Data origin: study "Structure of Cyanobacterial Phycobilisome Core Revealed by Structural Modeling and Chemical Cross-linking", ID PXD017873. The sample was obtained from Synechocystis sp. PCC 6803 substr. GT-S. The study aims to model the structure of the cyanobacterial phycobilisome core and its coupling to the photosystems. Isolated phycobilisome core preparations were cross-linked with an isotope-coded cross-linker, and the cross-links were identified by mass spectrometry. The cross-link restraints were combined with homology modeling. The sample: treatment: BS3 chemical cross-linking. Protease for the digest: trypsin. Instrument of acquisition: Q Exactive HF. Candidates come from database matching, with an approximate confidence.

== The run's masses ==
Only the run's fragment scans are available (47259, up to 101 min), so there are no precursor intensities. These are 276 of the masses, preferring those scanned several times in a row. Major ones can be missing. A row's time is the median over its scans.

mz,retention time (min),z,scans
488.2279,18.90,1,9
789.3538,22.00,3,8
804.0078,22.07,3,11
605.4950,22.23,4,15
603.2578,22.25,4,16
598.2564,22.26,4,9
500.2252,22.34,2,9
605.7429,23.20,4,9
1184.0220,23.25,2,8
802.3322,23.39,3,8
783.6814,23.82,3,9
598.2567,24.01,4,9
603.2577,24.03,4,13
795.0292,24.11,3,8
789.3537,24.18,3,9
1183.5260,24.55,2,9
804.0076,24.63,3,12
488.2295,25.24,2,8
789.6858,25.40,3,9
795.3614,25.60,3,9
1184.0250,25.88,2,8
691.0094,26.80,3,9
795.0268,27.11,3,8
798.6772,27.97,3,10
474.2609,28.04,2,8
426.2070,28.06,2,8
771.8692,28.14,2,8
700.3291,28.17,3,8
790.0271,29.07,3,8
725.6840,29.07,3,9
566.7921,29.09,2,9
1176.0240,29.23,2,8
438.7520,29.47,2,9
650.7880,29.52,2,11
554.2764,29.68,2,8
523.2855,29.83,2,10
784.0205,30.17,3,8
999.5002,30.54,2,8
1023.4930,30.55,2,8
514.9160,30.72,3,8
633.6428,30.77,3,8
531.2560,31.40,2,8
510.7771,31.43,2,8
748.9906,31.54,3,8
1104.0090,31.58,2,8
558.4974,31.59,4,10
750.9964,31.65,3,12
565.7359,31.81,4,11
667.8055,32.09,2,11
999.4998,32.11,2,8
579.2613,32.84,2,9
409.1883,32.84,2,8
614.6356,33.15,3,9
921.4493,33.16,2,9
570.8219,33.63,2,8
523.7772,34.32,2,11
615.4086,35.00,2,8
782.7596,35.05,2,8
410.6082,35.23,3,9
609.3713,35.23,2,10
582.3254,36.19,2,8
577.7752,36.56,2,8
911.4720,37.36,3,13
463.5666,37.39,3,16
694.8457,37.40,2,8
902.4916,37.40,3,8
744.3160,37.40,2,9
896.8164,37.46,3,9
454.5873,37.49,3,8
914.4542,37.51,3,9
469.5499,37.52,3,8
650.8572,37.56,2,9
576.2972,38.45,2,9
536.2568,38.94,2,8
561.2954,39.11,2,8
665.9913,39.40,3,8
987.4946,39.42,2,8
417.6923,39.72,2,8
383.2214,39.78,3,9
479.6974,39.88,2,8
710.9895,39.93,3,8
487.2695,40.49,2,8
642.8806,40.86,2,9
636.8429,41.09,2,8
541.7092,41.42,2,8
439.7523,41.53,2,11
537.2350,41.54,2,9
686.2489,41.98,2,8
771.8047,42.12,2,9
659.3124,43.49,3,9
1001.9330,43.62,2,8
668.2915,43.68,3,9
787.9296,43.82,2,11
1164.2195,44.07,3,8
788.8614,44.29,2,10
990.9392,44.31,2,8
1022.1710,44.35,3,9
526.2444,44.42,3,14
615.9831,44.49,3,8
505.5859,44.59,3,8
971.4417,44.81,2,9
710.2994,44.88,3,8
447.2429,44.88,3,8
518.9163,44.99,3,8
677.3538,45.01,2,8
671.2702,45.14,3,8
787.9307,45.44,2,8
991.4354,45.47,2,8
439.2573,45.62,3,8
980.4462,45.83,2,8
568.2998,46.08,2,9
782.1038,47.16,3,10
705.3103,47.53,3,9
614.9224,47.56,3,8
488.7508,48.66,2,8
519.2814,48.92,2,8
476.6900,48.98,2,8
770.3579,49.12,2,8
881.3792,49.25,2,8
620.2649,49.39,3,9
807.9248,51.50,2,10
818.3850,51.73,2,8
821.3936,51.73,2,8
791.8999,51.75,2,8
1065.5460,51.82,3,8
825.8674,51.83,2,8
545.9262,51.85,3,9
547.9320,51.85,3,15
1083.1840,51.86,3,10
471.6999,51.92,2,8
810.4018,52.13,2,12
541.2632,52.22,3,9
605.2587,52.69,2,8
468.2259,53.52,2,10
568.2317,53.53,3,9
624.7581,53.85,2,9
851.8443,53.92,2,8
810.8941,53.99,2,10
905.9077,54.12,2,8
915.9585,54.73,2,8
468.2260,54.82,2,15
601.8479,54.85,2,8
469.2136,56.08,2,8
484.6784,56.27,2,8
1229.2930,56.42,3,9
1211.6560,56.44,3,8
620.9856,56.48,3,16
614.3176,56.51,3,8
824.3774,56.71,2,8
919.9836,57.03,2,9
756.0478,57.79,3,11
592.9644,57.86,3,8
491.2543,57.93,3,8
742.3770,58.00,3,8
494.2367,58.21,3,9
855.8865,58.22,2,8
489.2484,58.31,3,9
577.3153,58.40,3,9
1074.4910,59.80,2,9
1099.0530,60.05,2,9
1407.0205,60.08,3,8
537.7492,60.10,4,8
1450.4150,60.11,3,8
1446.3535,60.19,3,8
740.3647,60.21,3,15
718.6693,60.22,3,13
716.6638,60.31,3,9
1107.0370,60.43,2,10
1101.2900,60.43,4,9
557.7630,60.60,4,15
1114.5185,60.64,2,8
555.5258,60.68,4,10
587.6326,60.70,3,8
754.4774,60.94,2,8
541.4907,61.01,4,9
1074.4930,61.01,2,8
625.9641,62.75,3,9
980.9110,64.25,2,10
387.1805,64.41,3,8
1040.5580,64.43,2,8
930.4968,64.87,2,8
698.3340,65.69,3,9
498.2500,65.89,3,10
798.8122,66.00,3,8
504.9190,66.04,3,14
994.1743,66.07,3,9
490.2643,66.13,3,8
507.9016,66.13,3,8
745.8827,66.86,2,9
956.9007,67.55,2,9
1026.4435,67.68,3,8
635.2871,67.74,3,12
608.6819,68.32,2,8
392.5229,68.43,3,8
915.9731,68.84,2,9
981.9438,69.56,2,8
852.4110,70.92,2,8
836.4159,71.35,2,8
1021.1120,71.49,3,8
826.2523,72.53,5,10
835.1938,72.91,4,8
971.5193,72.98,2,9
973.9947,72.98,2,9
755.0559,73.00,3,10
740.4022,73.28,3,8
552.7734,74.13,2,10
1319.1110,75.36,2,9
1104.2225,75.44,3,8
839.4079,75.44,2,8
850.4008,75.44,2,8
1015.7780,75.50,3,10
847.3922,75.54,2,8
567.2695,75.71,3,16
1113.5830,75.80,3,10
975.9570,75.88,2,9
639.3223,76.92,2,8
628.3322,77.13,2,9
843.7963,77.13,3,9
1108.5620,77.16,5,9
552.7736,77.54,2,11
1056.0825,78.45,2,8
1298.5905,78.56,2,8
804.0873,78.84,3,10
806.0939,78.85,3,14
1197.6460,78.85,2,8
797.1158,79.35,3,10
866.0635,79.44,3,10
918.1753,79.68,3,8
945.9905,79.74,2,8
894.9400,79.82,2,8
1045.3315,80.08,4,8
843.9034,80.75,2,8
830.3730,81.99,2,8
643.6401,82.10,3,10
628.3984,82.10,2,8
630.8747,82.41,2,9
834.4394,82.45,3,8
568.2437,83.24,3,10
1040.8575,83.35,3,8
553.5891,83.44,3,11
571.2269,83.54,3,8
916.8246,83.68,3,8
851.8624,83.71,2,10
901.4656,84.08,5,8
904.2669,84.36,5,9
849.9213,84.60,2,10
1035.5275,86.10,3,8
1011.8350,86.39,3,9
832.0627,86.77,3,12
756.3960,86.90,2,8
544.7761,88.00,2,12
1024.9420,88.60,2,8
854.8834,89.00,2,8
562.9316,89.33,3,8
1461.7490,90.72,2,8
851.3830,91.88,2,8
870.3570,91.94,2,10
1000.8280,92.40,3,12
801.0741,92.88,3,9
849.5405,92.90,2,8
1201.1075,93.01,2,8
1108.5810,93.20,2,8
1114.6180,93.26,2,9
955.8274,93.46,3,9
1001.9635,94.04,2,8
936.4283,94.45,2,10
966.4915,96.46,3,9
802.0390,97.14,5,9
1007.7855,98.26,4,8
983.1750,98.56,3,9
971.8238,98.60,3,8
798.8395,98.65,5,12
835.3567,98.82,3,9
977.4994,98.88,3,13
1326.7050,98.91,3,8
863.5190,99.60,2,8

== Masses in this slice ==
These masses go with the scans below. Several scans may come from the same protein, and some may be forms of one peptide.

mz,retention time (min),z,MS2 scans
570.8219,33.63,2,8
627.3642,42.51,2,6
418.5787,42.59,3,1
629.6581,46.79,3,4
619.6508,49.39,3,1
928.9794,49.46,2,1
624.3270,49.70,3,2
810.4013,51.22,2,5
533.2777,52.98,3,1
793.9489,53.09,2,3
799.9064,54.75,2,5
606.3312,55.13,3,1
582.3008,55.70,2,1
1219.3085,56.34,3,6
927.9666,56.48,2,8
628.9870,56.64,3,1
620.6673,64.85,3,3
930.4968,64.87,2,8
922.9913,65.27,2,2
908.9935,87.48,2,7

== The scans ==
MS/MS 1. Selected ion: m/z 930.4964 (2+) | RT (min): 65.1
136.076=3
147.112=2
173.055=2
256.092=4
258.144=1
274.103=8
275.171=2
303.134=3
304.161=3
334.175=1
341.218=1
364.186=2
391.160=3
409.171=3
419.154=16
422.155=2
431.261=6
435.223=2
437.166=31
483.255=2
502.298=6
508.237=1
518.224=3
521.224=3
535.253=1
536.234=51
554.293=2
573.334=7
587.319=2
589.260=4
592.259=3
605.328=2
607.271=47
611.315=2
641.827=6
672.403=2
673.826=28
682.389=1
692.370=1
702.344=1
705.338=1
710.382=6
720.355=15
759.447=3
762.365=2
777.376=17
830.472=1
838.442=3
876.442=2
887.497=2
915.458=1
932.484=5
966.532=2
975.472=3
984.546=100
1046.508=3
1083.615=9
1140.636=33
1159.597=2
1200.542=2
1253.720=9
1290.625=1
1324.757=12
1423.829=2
Peptide: [Carbamyl]-ETYVALGVPGASVAAGVQK [90%]
Interpreted peaks: {"immonium Y": 136.076, "y1+": 147.112, "b1+": 173.055, "b2-H2O+": 256.092, "y2-NH3+": 258.144, "b2+": 274.103, "y2+": 275.171, "internal YVA": 334.175, "internal VALG": 341.218, "internal TYV": 364.186, "a3+": 409.171, "b3-H2O+": 419.154, "y4+": 431.261, "internal TYVA": 435.223, "b3+": 437.166, "internal PGASVA": 483.255, "y5+": 502.298, "a4+": 508.237, "b4-H2O+": 518.224, "b4+": 536.234, "y6+": 573.334, "b5-H2O+": 589.260, "b5+": 607.271, "y7+": 672.403, "b6-H2O+": 702.344, "b6+": 720.355, "b7+": 777.376, "y9+": 830.472, "b8+": 876.442, "y10+": 887.497, "y11-H2O+": 966.532, "y11+": 984.546, "y12+": 1083.615, "y13+": 1140.636, "y14+": 1253.720, "y15+": 1324.757, "y16+": 1423.829}

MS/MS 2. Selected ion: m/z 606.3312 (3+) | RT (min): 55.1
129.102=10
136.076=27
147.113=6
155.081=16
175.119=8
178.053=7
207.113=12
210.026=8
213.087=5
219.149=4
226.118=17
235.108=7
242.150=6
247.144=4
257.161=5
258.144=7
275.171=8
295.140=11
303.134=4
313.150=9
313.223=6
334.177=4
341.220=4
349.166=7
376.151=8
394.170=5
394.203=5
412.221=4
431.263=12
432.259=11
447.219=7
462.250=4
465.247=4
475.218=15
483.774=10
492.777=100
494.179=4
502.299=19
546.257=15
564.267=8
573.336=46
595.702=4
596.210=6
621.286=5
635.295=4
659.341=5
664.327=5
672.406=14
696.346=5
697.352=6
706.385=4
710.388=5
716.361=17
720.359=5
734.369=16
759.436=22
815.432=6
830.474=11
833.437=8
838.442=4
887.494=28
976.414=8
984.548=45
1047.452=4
Compared with scan 1, the neutral mass is about 43.01 Da lighter. Recurring here: scan 1's y2+, y4+, y5+, y6+, y7+, y9+, y10+ and y11+. Shifted by that mass: that scan's b5+ to 564.267, b7+ to 734.369, b8+ to 833.437.
Peptide: ETYVALGVPGASVAAGVQK [99%]
Interpreted peaks: {"y1-H2O+": 129.102, "immonium Y": 136.076, "y1+": 147.113, "internal PG": 155.081, "b2-H2O+": 213.087, "internal PGA": 226.118, "internal ALG": 242.150, "y2-H2O+": 257.161, "y2-NH3+": 258.144, "y2+": 275.171, "internal PGAS": 313.150, "internal YVA": 334.177, "internal VALG": 341.220, "b3-H2O+": 376.151, "internal PGASV": 412.221, "y4+": 431.263, "b4-H2O+": 475.218, "y11-H2O++": 483.774, "y11++": 492.777, "y5+": 502.299, "b5-H2O+": 546.257, "b5+": 564.267, "y6+": 573.336, "b6-H2O+": 659.341, "y7+": 672.406, "b7-H2O+": 716.361, "b7+": 734.369, "y8+": 759.436, "b8-H2O+": 815.432, "y9+": 830.474, "b8+": 833.437, "y10+": 887.494, "y11+": 984.548}

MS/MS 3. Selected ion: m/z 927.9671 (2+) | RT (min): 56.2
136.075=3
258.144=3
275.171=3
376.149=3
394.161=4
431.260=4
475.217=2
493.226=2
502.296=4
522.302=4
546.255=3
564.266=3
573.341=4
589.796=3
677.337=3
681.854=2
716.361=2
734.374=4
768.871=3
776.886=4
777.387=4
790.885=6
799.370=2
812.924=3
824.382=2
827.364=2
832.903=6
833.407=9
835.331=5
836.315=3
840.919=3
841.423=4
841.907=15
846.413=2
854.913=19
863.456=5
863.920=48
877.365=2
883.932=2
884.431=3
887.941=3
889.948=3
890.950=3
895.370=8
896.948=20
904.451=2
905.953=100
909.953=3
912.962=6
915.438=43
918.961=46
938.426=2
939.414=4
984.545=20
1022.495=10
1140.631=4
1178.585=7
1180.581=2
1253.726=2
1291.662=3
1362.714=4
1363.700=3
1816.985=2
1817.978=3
Peptide: no reliable match

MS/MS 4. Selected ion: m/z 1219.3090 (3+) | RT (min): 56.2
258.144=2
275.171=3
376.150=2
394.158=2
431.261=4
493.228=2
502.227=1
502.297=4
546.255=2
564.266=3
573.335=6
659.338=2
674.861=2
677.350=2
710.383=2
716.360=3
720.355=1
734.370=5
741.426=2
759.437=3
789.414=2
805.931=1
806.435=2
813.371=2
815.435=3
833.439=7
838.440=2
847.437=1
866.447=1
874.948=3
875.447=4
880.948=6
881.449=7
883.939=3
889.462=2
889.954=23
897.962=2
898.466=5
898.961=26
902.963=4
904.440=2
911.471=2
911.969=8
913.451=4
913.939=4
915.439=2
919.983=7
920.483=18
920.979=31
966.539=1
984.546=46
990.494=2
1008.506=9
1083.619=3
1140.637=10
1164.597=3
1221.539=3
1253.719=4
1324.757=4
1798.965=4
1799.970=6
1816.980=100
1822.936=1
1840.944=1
Peptide: ETYVALGVPGASVAAGVQKMKEAALDIVNDPNGITR with an M+1 precursor [50%]; ETYVALGVPGASVAAGVQKMKEAALDIVNDPN[Deamidated]GITR [10%]; none of these [40%]
Interpreted peaks, assuming the first: {"b3-H2O+": 376.150, "b3+": 394.158, "b4+": 493.228, "b5-H2O+": 546.255, "b5+": 564.266, "b6-H2O+": 659.338, "b6+": 677.350, "b7-H2O+": 716.360, "b7+": 734.370, "b8-H2O+": 815.435, "b8+": 833.439, "b19+": 1798.965, "b19+ isotope": 1799.970}

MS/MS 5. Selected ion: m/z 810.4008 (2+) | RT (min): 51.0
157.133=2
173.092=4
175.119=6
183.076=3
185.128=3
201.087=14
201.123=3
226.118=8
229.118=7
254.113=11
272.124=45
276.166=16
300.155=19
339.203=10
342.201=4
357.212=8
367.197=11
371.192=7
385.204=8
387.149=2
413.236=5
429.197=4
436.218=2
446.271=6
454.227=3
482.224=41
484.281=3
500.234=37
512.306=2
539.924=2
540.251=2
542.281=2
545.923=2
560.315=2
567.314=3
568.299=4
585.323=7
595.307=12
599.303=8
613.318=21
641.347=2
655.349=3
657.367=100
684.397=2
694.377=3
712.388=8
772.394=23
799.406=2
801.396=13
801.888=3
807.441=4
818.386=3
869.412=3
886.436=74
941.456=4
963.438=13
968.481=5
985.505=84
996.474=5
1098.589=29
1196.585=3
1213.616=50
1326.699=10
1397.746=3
Peptide: EAALDIVNDPNGITR + a sodium ion in place of a proton (+21.982 Da) (site open) [90%]
Interpreted peaks: {"internal AL-CO": 157.133, "y1+": 175.119, "internal AL": 185.128, "internal LD-CO": 201.123, "internal LD": 229.118, "y2+": 276.166, "internal ALD": 300.155, "internal LDI": 342.201, "internal AALD": 371.192, "internal ALDI": 413.236, "y4+": 446.271, "y5+": 560.315, "y6+": 657.367, "y7+": 772.394, "precursor-H2O++": 801.396, "precursor-NH3++": 801.888, "y8-NH3+": 869.412, "y8+": 886.436, "b9+": 963.438, "y9-NH3+": 968.481, "y9+": 985.505, "y10+": 1098.589, "y11-NH3+": 1196.585, "y11+": 1213.616, "y12+": 1326.699, "y13+": 1397.746}

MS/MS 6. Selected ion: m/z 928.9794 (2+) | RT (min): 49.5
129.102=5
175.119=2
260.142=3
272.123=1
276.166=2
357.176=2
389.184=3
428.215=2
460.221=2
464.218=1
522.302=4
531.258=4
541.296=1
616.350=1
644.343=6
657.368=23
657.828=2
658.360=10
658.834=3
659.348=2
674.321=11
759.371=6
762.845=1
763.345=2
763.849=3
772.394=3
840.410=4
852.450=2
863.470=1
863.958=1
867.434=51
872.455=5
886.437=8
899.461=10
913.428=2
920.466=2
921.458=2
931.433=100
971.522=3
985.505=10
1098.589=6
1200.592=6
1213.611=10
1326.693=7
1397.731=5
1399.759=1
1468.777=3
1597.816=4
Compared with scan 5, the neutral mass is about 237.16 Da heavier. Shared peaks include that scan's y6+, y7+, y8+, y9+, y10+, y11+, y12+ and y13+. Moved by the same mass: that scan's b9+ to 1200.592 (b11+ here).
Peptide: MKEAALDIVNDPNGITR [99%]
Interpreted peaks: {"y1+": 175.119, "b2+": 260.142, "internal EAA": 272.123, "y2+": 276.166, "b3+": 389.184, "b8-NH3++": 428.215, "b4+": 460.221, "b5+": 531.258, "a6+": 616.350, "b6+": 644.343, "y6+": 657.368, "b7+": 759.371, "y7+": 772.394, "b8+": 872.455, "y8+": 886.437, "precursor-NH3++": 920.466, "b9+": 971.522, "y9+": 985.505, "y10+": 1098.589, "b11+": 1200.592, "y11+": 1213.611, "y12+": 1326.693, "y13+": 1397.731, "y14+": 1468.777, "y15+": 1597.816}

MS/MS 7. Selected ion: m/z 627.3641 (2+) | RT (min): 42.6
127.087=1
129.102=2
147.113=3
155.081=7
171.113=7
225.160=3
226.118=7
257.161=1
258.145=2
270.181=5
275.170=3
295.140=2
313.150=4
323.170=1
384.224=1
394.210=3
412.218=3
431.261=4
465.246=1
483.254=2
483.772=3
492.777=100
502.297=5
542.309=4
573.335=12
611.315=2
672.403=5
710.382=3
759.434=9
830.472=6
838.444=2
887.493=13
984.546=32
Relative to scan 2, this peptide measures about 563.26 Da lighter. Shared peaks include that scan's y5+, y6+, y7+, y8+, y9+, y10+, y11+ and y11++. Moved by the same mass: that scan's b7+ to 171.113 (b2+ here), b8+ to 270.181 (b3+ here).
Peptide: LGVPGASVAAGVQK [99%]
Interpreted peaks: {"internal PG-CO": 127.087, "y1-H2O+": 129.102, "y1+": 147.113, "internal PG": 155.081, "b2+": 171.113, "internal PGA": 226.118, "y2-H2O+": 257.161, "y2-NH3+": 258.145, "b3+": 270.181, "y2+": 275.170, "internal PGAS": 313.150, "internal PGASV": 412.218, "y4+": 431.261, "internal PGASVA": 483.254, "y11-H2O++": 483.772, "y11++": 492.777, "y5+": 502.297, "y12++": 542.309, "y6+": 573.335, "y7+": 672.403, "y8+": 759.434, "y9+": 830.472, "y10+": 887.493, "y11+": 984.546}

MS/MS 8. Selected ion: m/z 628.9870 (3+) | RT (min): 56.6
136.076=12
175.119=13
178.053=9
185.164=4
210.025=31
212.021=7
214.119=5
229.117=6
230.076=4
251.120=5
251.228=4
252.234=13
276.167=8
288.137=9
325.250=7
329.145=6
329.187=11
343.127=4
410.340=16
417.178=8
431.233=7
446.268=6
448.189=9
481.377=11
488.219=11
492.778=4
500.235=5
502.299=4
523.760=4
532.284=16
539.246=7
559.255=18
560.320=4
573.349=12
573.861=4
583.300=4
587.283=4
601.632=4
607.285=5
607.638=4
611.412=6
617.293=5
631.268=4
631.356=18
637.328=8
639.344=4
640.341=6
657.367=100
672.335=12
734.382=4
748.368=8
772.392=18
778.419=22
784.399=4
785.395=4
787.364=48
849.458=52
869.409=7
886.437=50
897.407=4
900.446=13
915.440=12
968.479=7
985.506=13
Against scan 6, this peptide measures about 27.99 Da heavier. The peaks in common include that scan's y1+, y2+, y6+, y7+, y8+ and y9+. Shifted by that mass: that scan's b2+ to 288.137, b3+ to 417.178, b4+ to 488.219, b5+ to 559.255, b6+ to 672.335.
Peptide: [Formyl]-MKEAALDIVNDPNGITR [65%]; MK[Formyl]EAALDIVNDPNGITR [25%]
Interpreted peaks, assuming the first: {"y1+": 175.119, "internal VN": 214.119, "internal LD": 229.117, "internal ND": 230.076, "y2+": 276.167, "b2+": 288.137, "internal VND": 329.145, "y6++": 329.187, "b3+": 417.178, "y4+": 446.268, "b4+": 488.219, "b5+": 559.255, "y5+": 560.320, "y6-NH3+": 640.341, "y6+": 657.367, "b6+": 672.335, "y7+": 772.392, "b7+": 787.364, "y8-NH3+": 869.409, "y8+": 886.437, "b8+": 900.446, "y9-NH3+": 968.479, "y9+": 985.506}

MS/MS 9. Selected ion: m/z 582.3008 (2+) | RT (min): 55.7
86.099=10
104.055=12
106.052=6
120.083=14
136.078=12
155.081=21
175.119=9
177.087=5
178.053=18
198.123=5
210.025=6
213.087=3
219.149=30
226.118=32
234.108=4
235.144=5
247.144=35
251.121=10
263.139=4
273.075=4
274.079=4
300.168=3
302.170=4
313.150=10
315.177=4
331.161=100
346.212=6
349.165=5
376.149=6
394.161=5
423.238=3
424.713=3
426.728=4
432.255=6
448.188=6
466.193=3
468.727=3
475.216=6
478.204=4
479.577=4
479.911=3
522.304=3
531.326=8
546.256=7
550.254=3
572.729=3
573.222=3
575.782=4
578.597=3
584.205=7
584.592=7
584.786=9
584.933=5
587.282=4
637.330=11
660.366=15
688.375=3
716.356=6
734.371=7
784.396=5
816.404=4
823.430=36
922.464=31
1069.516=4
Relative to scan 2, this peptide measures about 653.38 Da lighter. The peaks in common include that scan's b7+. Shifted by that mass: that scan's y8+ to 106.052 (y1+ here), y9+ to 177.087 (y2+ here), y10+ to 234.108 (y3+ here), y11+ to 331.161 (y4+ here).
Peptide: ETYVALGVPGAS [99%]
Interpreted peaks: {"immonium L/I": 86.099, "y1+": 106.052, "immonium Y": 136.078, "y2+": 177.087, "b2-H2O+": 213.087, "internal PGA": 226.118, "y3+": 234.108, "y4-H2O+": 313.150, "y4+": 331.161, "b3-H2O+": 376.149, "b3+": 394.161, "b4-H2O+": 475.216, "b5-H2O+": 546.256, "b7-H2O+": 716.356, "b7+": 734.371}

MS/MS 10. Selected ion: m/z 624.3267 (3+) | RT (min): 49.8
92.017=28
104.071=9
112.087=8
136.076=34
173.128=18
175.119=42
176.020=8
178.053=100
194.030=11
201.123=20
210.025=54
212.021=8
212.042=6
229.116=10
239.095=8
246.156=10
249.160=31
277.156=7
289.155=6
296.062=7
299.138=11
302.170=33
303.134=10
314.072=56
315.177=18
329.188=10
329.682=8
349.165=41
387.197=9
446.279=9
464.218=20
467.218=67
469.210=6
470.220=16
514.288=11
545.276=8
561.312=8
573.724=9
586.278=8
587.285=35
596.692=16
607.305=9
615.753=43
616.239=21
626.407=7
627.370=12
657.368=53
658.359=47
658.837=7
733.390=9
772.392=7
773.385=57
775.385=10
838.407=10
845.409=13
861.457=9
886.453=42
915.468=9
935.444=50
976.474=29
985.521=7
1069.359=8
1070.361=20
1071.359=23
Peptide: MK[Methyl]EAALDIVNDPNGITR [45%]; MKE[Methyl]AALDIVNDPNGITR [45%]; none of these [10%]
Interpreted peaks, assuming the first: {"immonium R-NH3": 112.087, "y1+": 175.119, "y6++": 329.188, "b6++": 329.682, "b7++": 387.197, "y4+": 446.279, "b5+": 545.276, "y11++": 607.305, "y6+": 657.368, "b6+": 658.359, "y7+": 772.392, "b7+": 773.385, "y16-H2O++": 861.457}

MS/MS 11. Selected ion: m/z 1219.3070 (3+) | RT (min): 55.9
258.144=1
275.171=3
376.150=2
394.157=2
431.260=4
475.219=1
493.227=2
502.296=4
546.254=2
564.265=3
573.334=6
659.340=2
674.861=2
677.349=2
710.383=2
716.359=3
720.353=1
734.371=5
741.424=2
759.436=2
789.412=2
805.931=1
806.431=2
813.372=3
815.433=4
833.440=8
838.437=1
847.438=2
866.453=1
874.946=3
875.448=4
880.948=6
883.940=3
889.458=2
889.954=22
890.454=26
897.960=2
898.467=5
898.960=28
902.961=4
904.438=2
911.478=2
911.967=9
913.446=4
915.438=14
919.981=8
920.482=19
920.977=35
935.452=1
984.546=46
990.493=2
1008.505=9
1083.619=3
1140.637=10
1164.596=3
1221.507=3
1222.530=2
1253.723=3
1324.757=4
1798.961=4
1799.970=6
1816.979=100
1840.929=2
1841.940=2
Peptide: ETYVALGVPGASVAAGVQKMKEAALDIVNDPN[Deamidated]GITR [35%]; ETYVALGVPGASVAAGVQKMKEAALDIVNDPNGITR with an M+1 precursor [15%]; ETYVALGVPGASVAAGVQKMKEAALDIVN[Deamidated]DPNGITR [5%]; none of these [45%]
Interpreted peaks, assuming the first: {"b3-H2O+": 376.150, "b3+": 394.157, "b4-H2O+": 475.219, "b4+": 493.227, "b5-H2O+": 546.254, "b5+": 564.265, "b6-H2O+": 659.340, "b6+": 677.349, "b7-H2O+": 716.359, "b7+": 734.371, "b8-H2O+": 815.433, "b8+": 833.440, "b19+": 1798.961, "b19+ isotope": 1799.970}

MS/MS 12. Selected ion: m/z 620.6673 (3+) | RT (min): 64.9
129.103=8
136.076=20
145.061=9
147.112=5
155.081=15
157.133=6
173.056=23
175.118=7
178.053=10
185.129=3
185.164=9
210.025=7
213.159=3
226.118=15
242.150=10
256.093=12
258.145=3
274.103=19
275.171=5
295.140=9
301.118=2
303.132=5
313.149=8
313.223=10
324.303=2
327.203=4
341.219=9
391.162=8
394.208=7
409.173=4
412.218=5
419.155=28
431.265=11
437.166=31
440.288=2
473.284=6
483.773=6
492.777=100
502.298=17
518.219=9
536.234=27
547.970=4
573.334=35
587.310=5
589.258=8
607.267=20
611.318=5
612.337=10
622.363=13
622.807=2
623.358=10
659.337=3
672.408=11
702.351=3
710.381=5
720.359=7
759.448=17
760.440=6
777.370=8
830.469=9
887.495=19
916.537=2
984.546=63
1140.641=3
The same neutral mass as scan 1, at another charge and at about the same time. Recurring here: that scan's y4+, y5+, y6+, y7+, y9+, y10+, y11+ and y13+.
Peptide: [Carbamyl]-ETYVALGVPGASVAAGVQK [90%]
Interpreted peaks: {"y1-H2O+": 129.103, "immonium Y": 136.076, "a1+": 145.061, "y1+": 147.112, "internal PG": 155.081, "internal AL-CO": 157.133, "b1+": 173.056, "internal AL": 185.129, "internal PGA": 226.118, "internal ALG": 242.150, "b2-H2O+": 256.093, "y2-NH3+": 258.145, "b2+": 274.103, "y2+": 275.171, "internal PGAS": 313.149, "internal VALG": 341.219, "a3+": 409.173, "internal PGASV": 412.218, "b3-H2O+": 419.155, "y4+": 431.265, "b3+": 437.166, "y11-H2O++": 483.773, "y11++": 492.777, "y5+": 502.298, "b4-H2O+": 518.219, "b4+": 536.234, "y6+": 573.334, "b5-H2O+": 589.258, "b5+": 607.267, "y7+": 672.408, "b6-H2O+": 702.351, "b6+": 720.359, "b7+": 777.370, "y9+": 830.469, "y10+": 887.495, "y11+": 984.546, "y13+": 1140.641}

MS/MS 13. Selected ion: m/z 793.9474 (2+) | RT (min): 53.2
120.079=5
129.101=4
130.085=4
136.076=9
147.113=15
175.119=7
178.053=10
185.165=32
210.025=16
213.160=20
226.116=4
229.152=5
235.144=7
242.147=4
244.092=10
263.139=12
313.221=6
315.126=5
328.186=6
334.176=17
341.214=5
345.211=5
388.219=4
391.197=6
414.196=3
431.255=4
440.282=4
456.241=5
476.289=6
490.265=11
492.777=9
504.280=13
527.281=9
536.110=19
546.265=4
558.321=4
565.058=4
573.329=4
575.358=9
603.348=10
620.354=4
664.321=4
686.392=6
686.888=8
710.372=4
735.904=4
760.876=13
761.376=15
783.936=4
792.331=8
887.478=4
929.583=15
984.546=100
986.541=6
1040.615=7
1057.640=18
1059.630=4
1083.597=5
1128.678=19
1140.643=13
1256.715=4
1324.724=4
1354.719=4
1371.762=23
Relative to scan 2, the neutral mass is about 230.09 Da lighter. The peaks in common include scan 2's y1+, y4+, y6+, y11+ and y11++. Moved by the same mass: scan 2's b5+ to 334.176 (b3+ here), b7+ to 504.280 (b5+ here), b8+ to 603.348 (b6+ here).
Peptide: YVALGVPGASVAAGVQK [99%]
Interpreted peaks: {"y1-H2O+": 129.101, "y1-NH3+": 130.085, "immonium Y": 136.076, "y1+": 147.113, "internal PGA": 226.116, "a2+": 235.144, "internal ALG": 242.147, "b2+": 263.139, "b3+": 334.176, "internal VALG": 341.214, "y4+": 431.255, "a5+": 476.289, "y11++": 492.777, "b5+": 504.280, "y6+": 573.329, "a6+": 575.358, "b6+": 603.348, "y11+": 984.546, "y12+": 1083.597, "y13+": 1140.643}

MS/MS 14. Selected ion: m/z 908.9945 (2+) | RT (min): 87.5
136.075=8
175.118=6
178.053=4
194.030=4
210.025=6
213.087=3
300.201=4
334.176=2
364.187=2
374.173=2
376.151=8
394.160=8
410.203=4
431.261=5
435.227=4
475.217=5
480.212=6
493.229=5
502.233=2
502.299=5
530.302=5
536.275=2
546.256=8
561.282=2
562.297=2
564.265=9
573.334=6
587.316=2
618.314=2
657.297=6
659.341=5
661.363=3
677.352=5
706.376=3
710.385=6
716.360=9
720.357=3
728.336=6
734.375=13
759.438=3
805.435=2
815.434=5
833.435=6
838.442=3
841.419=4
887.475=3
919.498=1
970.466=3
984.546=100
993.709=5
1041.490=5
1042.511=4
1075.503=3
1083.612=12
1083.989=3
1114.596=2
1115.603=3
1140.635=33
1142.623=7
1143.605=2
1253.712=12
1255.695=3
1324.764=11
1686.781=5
The same neutral mass as scan 2, in a different charge state, but 32 min later. Recurring here: that scan's b5+, b7+, b8+, y4+, y5+, y6+, y8+ and y11+.
Peptide: ETYVALGVPGASVAAGVQK [99%]
Interpreted peaks: {"immonium Y": 136.075, "b2-H2O+": 213.087, "internal YVA": 334.176, "internal TYV": 364.187, "b3-H2O+": 376.151, "b3+": 394.160, "y4+": 431.261, "internal TYVA": 435.227, "b4-H2O+": 475.217, "b4+": 493.229, "y5+": 502.299, "a5+": 536.275, "b5-H2O+": 546.256, "b5+": 564.265, "y6+": 573.334, "b6-H2O+": 659.341, "b6+": 677.352, "a7+": 706.376, "b7-H2O+": 716.360, "b7+": 734.375, "y8+": 759.438, "b8-H2O+": 815.434, "b8+": 833.435, "y11+": 984.546, "y12+": 1083.612, "y13+": 1140.635, "y14+": 1253.712, "y15+": 1324.764}

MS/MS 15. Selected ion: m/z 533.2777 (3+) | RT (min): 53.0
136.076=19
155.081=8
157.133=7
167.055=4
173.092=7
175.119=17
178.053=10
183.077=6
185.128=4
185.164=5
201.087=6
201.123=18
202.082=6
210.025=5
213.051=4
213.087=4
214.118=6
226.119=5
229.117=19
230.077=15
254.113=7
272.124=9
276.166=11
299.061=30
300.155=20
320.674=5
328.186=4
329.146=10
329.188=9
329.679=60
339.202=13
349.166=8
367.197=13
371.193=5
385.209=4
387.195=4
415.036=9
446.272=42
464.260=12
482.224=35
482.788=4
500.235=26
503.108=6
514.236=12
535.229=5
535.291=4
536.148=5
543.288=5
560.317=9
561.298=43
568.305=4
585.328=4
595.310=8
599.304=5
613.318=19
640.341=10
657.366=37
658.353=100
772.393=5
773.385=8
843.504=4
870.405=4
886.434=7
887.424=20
Against scan 5, this peptide measures about 21.98 Da lighter. Recurring here: scan 5's y1+, y2+, y4+, y5+, y6+, y7+ and y8+.
Peptide: EAALDIVNDPNGITR [99%]
Interpreted peaks: {"a2+": 173.092, "y1+": 175.119, "b2-H2O+": 183.077, "b2+": 201.087, "b3-H2O+": 254.113, "b3+": 272.124, "y2+": 276.166, "internal ALD": 300.155, "y6-NH3++": 320.674, "internal DIV": 328.186, "internal VND": 329.146, "y6++": 329.188, "b4-H2O+": 367.197, "internal AALD": 371.193, "b4+": 385.209, "y4+": 446.272, "b5-H2O+": 482.224, "b5+": 500.235, "y5-NH3+": 543.288, "y5+": 560.317, "b6-H2O+": 595.310, "b6+": 613.318, "y6-NH3+": 640.341, "y6+": 657.366, "y7+": 772.393, "y8+": 886.434}

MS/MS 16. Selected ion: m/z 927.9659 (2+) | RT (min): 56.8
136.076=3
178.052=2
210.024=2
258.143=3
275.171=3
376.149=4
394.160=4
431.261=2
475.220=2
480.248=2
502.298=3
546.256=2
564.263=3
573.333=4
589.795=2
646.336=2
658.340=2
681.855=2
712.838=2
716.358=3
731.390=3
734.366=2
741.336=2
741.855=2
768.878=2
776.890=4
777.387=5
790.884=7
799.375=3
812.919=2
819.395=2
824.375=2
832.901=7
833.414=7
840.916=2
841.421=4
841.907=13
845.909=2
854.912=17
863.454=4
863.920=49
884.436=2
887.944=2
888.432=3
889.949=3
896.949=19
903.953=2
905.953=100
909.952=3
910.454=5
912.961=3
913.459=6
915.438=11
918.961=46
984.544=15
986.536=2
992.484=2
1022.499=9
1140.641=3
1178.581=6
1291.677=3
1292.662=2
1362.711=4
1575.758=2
Peptide: not identified

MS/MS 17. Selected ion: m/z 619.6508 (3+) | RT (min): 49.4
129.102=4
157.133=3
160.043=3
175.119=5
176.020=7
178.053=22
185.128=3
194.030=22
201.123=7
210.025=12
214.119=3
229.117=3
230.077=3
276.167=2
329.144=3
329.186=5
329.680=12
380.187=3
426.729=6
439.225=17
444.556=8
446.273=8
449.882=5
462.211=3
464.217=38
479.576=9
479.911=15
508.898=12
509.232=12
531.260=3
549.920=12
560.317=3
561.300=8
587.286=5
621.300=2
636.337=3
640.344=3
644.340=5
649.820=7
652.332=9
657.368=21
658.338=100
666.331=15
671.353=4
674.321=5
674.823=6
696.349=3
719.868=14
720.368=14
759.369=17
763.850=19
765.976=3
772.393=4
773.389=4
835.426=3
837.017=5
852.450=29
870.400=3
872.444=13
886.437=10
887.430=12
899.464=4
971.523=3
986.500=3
Same neutral mass as scan 6, in a different charge state and at about the same time. Shared peaks include scan 6's b7+, b8+, b9+, y1+, y2+, y6+, y7+ and y8+.
Peptide: MKEAALDIVNDPNGITR [90%]
Interpreted peaks: {"y1+": 175.119, "y2+": 276.167, "y6++": 329.186, "b7++": 380.187, "y4+": 446.273, "b5+": 531.260, "y5+": 560.317, "y6-NH3+": 640.344, "b6+": 644.340, "y6+": 657.368, "b7+": 759.369, "y7+": 772.393, "b8+": 872.444, "y8+": 886.437, "b9+": 971.523}

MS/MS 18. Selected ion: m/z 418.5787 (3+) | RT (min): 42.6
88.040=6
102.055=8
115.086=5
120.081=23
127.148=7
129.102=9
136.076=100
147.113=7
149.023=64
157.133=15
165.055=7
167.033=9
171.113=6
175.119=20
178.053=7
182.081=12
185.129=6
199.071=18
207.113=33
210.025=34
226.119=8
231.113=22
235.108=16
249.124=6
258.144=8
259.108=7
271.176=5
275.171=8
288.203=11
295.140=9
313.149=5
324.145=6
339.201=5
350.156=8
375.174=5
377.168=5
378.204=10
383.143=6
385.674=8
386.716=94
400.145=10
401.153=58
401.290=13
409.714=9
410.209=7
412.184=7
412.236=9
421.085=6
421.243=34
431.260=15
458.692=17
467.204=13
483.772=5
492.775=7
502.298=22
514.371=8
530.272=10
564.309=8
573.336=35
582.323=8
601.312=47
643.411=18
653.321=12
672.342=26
Same neutral mass as scan 7, at another charge and at about the same time. Shared peaks include scan 7's b2+, y1+, y2+, y4+, y5+, y6+ and y11++.
Peptide: LGVPGASVAAGVQK [90%]
Interpreted peaks: {"y1-H2O+": 129.102, "y1+": 147.113, "b2+": 171.113, "y2-NH3+": 258.144, "y2+": 275.171, "y4+": 431.260, "y11-H2O++": 483.772, "y11++": 492.775, "y5+": 502.298, "b7-H2O+": 564.309, "y6+": 573.336, "b7+": 582.323}

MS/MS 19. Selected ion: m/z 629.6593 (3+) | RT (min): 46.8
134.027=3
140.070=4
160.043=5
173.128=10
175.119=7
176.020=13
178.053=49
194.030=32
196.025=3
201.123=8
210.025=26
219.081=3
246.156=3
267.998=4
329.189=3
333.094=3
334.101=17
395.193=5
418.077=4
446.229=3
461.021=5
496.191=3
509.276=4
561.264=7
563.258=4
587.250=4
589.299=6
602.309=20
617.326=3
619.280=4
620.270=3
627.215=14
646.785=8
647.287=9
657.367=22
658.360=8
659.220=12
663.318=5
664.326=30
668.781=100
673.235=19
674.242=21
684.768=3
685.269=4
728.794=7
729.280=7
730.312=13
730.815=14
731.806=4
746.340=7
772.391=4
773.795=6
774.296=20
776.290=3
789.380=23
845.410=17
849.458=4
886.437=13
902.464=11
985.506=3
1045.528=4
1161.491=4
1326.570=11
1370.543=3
Peptide: M[Oxidation]K[Methyl]EAALDIVNDPNGITR [40%]; M[Oxidation]KE[Methyl]AALDIVNDPNGITR [40%]; none of these [20%]
Interpreted peaks, assuming the first: {"y1+": 175.119, "y6++": 329.189, "b7++": 395.193, "b5+": 561.264, "y6+": 657.367, "b12++": 664.326, "y7+": 772.391, "b7+": 789.380, "y8+": 886.437, "b8+": 902.464, "y9+": 985.506}

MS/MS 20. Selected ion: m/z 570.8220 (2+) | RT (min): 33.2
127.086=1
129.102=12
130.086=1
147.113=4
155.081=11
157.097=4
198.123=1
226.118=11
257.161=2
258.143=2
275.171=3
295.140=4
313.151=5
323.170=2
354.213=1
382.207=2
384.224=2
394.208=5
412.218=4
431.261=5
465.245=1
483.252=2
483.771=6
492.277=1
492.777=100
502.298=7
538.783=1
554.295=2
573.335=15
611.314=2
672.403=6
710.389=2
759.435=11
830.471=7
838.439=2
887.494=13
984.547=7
Compared with scan 7, the neutral mass is about 113.08 Da lighter. The peaks in common include that scan's y5+, y6+, y7+, y8+, y9+, y10+, y11+ and y11++. Moved by the same mass: scan 7's b3+ to 157.097 (b2+ here).
Peptide: GVPGASVAAGVQK [99%]
Interpreted peaks: {"internal PG-CO": 127.086, "a2+": 129.102, "y1-NH3+": 130.086, "y1+": 147.113, "internal PG": 155.081, "b2+": 157.097, "internal PGA": 226.118, "y2-H2O+": 257.161, "y2-NH3+": 258.143, "y2+": 275.171, "internal PGAS": 313.151, "a5+": 354.213, "b5+": 382.207, "internal PGASV": 412.218, "y4+": 431.261, "internal PGASVA": 483.252, "y11-H2O++": 483.771, "y11++": 492.777, "y5+": 502.298, "y6+": 573.335, "y7+": 672.403, "b9+": 710.389, "y8+": 759.435, "y9+": 830.471, "y10+": 887.494, "y11+": 984.547}

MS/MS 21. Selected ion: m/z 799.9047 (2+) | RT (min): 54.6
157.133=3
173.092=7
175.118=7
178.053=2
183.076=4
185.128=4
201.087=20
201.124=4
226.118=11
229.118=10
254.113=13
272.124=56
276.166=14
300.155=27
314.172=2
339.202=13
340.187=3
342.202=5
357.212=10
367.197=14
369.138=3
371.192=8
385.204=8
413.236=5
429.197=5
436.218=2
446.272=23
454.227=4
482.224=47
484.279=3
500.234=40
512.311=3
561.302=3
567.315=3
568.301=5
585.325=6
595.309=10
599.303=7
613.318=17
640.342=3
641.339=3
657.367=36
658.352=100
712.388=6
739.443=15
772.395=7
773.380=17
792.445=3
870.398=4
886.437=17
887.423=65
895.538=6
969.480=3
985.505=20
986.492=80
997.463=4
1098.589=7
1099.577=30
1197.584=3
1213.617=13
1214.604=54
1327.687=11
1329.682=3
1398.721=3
Against scan 15, the neutral mass is about 0.98 Da heavier. Recurring here: that scan's b2+, b3+, b4+, b5+, b6+, y1+, y2+ and y4+. Shifted by that mass: that scan's y5+ to 561.302, y6+ to 658.352, y7+ to 773.380, y8+ to 887.423.
Peptide: EAALDIVNDPN[Deamidated]GITR [98%]
Interpreted peaks: {"internal AL-CO": 157.133, "a2+": 173.092, "y1+": 175.118, "b2-H2O+": 183.076, "internal AL": 185.128, "b2+": 201.087, "internal LD-CO": 201.124, "internal LD": 229.118, "b3-H2O+": 254.113, "b3+": 272.124, "y2+": 276.166, "internal ALD": 300.155, "internal LDI": 342.202, "a4+": 357.212, "b4-H2O+": 367.197, "internal AALD": 371.192, "b4+": 385.204, "y4+": 446.272, "b5-H2O+": 482.224, "b5+": 500.234, "y5+": 561.302, "a6+": 585.325, "b6-H2O+": 595.309, "b6+": 613.318, "y6-H2O+": 640.342, "y6+": 658.352, "b7+": 712.388, "y7+": 773.380, "y8-NH3+": 870.398, "y8+": 887.423, "y9+": 986.492, "y10+": 1099.577, "y11-NH3+": 1197.584, "y11+": 1214.604, "y12+": 1327.687, "y13+": 1398.721}

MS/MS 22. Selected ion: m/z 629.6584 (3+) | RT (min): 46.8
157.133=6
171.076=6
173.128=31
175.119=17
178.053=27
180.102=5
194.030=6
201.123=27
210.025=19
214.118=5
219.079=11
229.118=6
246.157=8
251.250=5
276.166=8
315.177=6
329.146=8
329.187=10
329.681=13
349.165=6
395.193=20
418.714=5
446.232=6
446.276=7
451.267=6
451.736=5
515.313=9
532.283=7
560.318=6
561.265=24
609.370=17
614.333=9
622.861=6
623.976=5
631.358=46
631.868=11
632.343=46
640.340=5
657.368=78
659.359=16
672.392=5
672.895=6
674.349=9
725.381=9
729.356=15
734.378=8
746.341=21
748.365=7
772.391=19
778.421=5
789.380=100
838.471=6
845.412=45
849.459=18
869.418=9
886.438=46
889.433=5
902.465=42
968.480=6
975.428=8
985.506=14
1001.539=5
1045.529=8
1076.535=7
Peptide: M[Oxidation]K[Methyl]EAALDIVNDPNGITR [45%]; M[Oxidation]KE[Methyl]AALDIVNDPNGITR [45%]; none of these [10%]
Interpreted peaks, assuming the first: {"y1+": 175.119, "internal LD-CO": 201.123, "internal VN": 214.118, "internal LD": 229.118, "y2+": 276.166, "internal VND": 329.146, "y6++": 329.187, "b7++": 395.193, "y4+": 446.276, "b8++": 451.736, "y5+": 560.318, "b5+": 561.265, "y6-NH3+": 640.340, "y6+": 657.368, "b6+": 674.349, "b7-CH4SO+": 725.381, "y7+": 772.391, "b7+": 789.380, "b8-CH4SO+": 838.471, "y8-NH3+": 869.418, "y8+": 886.438, "b8+": 902.465, "y9-NH3+": 968.480, "y9+": 985.506, "b9+": 1001.539}

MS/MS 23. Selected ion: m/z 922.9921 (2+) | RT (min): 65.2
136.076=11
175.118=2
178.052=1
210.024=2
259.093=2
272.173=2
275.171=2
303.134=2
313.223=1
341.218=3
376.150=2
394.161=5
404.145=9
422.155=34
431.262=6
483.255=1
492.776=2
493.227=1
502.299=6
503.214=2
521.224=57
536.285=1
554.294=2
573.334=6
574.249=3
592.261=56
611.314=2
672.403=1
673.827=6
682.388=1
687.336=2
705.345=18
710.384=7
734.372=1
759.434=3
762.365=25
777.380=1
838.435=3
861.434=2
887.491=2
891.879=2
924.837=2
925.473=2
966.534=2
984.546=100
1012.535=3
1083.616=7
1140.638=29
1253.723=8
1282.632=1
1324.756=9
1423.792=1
Against scan 14, the neutral mass is about 28.00 Da heavier. The peaks in common include scan 14's y5+, y6+, y8+, y11+, y12+, y13+, y14+ and y15+. Moved by the same mass: scan 14's b3+ to 422.155, b4+ to 521.224, b5+ to 592.261, b6+ to 705.345, b7+ to 762.365.
Peptide: [Formyl]-ETYVALGVPGASVAAGVQK [90%]
Interpreted peaks: {"immonium Y": 136.076, "b2+": 259.093, "y2+": 275.171, "internal VALG": 341.218, "a3+": 394.161, "b3-H2O+": 404.145, "b3+": 422.155, "y4+": 431.262, "internal PGASVA": 483.255, "y11++": 492.776, "a4+": 493.227, "y5+": 502.299, "b4-H2O+": 503.214, "b4+": 521.224, "y6+": 573.334, "b5-H2O+": 574.249, "b5+": 592.261, "y7+": 672.403, "b6-H2O+": 687.336, "b6+": 705.345, "a7+": 734.372, "y8+": 759.434, "b7+": 762.365, "b8+": 861.434, "y10+": 887.491, "y11-H2O+": 966.534, "y11+": 984.546, "y12+": 1083.616, "y13+": 1140.638, "y14+": 1253.723, "y15+": 1324.756}

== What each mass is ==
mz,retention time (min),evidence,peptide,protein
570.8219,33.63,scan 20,GVPGASVAAGVQK,cpcB
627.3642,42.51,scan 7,LGVPGASVAAGVQK,cpcB
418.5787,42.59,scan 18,LGVPGASVAAGVQK,cpcB
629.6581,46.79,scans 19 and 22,M[Oxidation]K[Methyl]EAALDIVNDPNGITR (site uncertain),cpcB
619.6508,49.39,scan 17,MKEAALDIVNDPNGITR,cpcB
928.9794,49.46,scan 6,MKEAALDIVNDPNGITR,cpcB
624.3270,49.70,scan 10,MK[Methyl]EAALDIVNDPNGITR (site uncertain),cpcB
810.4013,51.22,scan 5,EAALDIVNDPNGITR with a sodium ion in place of a proton (+21.982 Da); the site is not settled,cpcB
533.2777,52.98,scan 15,EAALDIVNDPNGITR,cpcB
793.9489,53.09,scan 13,YVALGVPGASVAAGVQK,cpcB
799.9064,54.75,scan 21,EAALDIVNDPN[Deamidated]GITR,cpcB
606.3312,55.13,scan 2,ETYVALGVPGASVAAGVQK,cpcB
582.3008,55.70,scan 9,ETYVALGVPGAS,cpcB
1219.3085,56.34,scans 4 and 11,ETYVALGVPGASVAAGVQKMKEAALDIVNDPNGITR with an M+1 precursor (only a guess),"cpcB, if the peptide is right"
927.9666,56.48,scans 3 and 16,unknown,-
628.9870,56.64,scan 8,[Formyl]-MKEAALDIVNDPNGITR (site uncertain),cpcB
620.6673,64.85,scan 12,[Carbamyl]-ETYVALGVPGASVAAGVQK,cpcB
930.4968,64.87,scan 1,[Carbamyl]-ETYVALGVPGASVAAGVQK,cpcB
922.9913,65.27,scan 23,[Formyl]-ETYVALGVPGASVAAGVQK,cpcB
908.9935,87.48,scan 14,ETYVALGVPGASVAAGVQK,cpcB

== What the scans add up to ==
- Scans 1, 2, 5, 6, 7, 8, 9, 10, 12, 13, 14, 15, 17, 18, 19, 20, 21, 22 and 23: 7 peptides of C-phycocyanin beta subunit (cpcB, Q54714). These scans cover residues 115-150 of its 172 residues. Scans 4 and 11 may belong here too.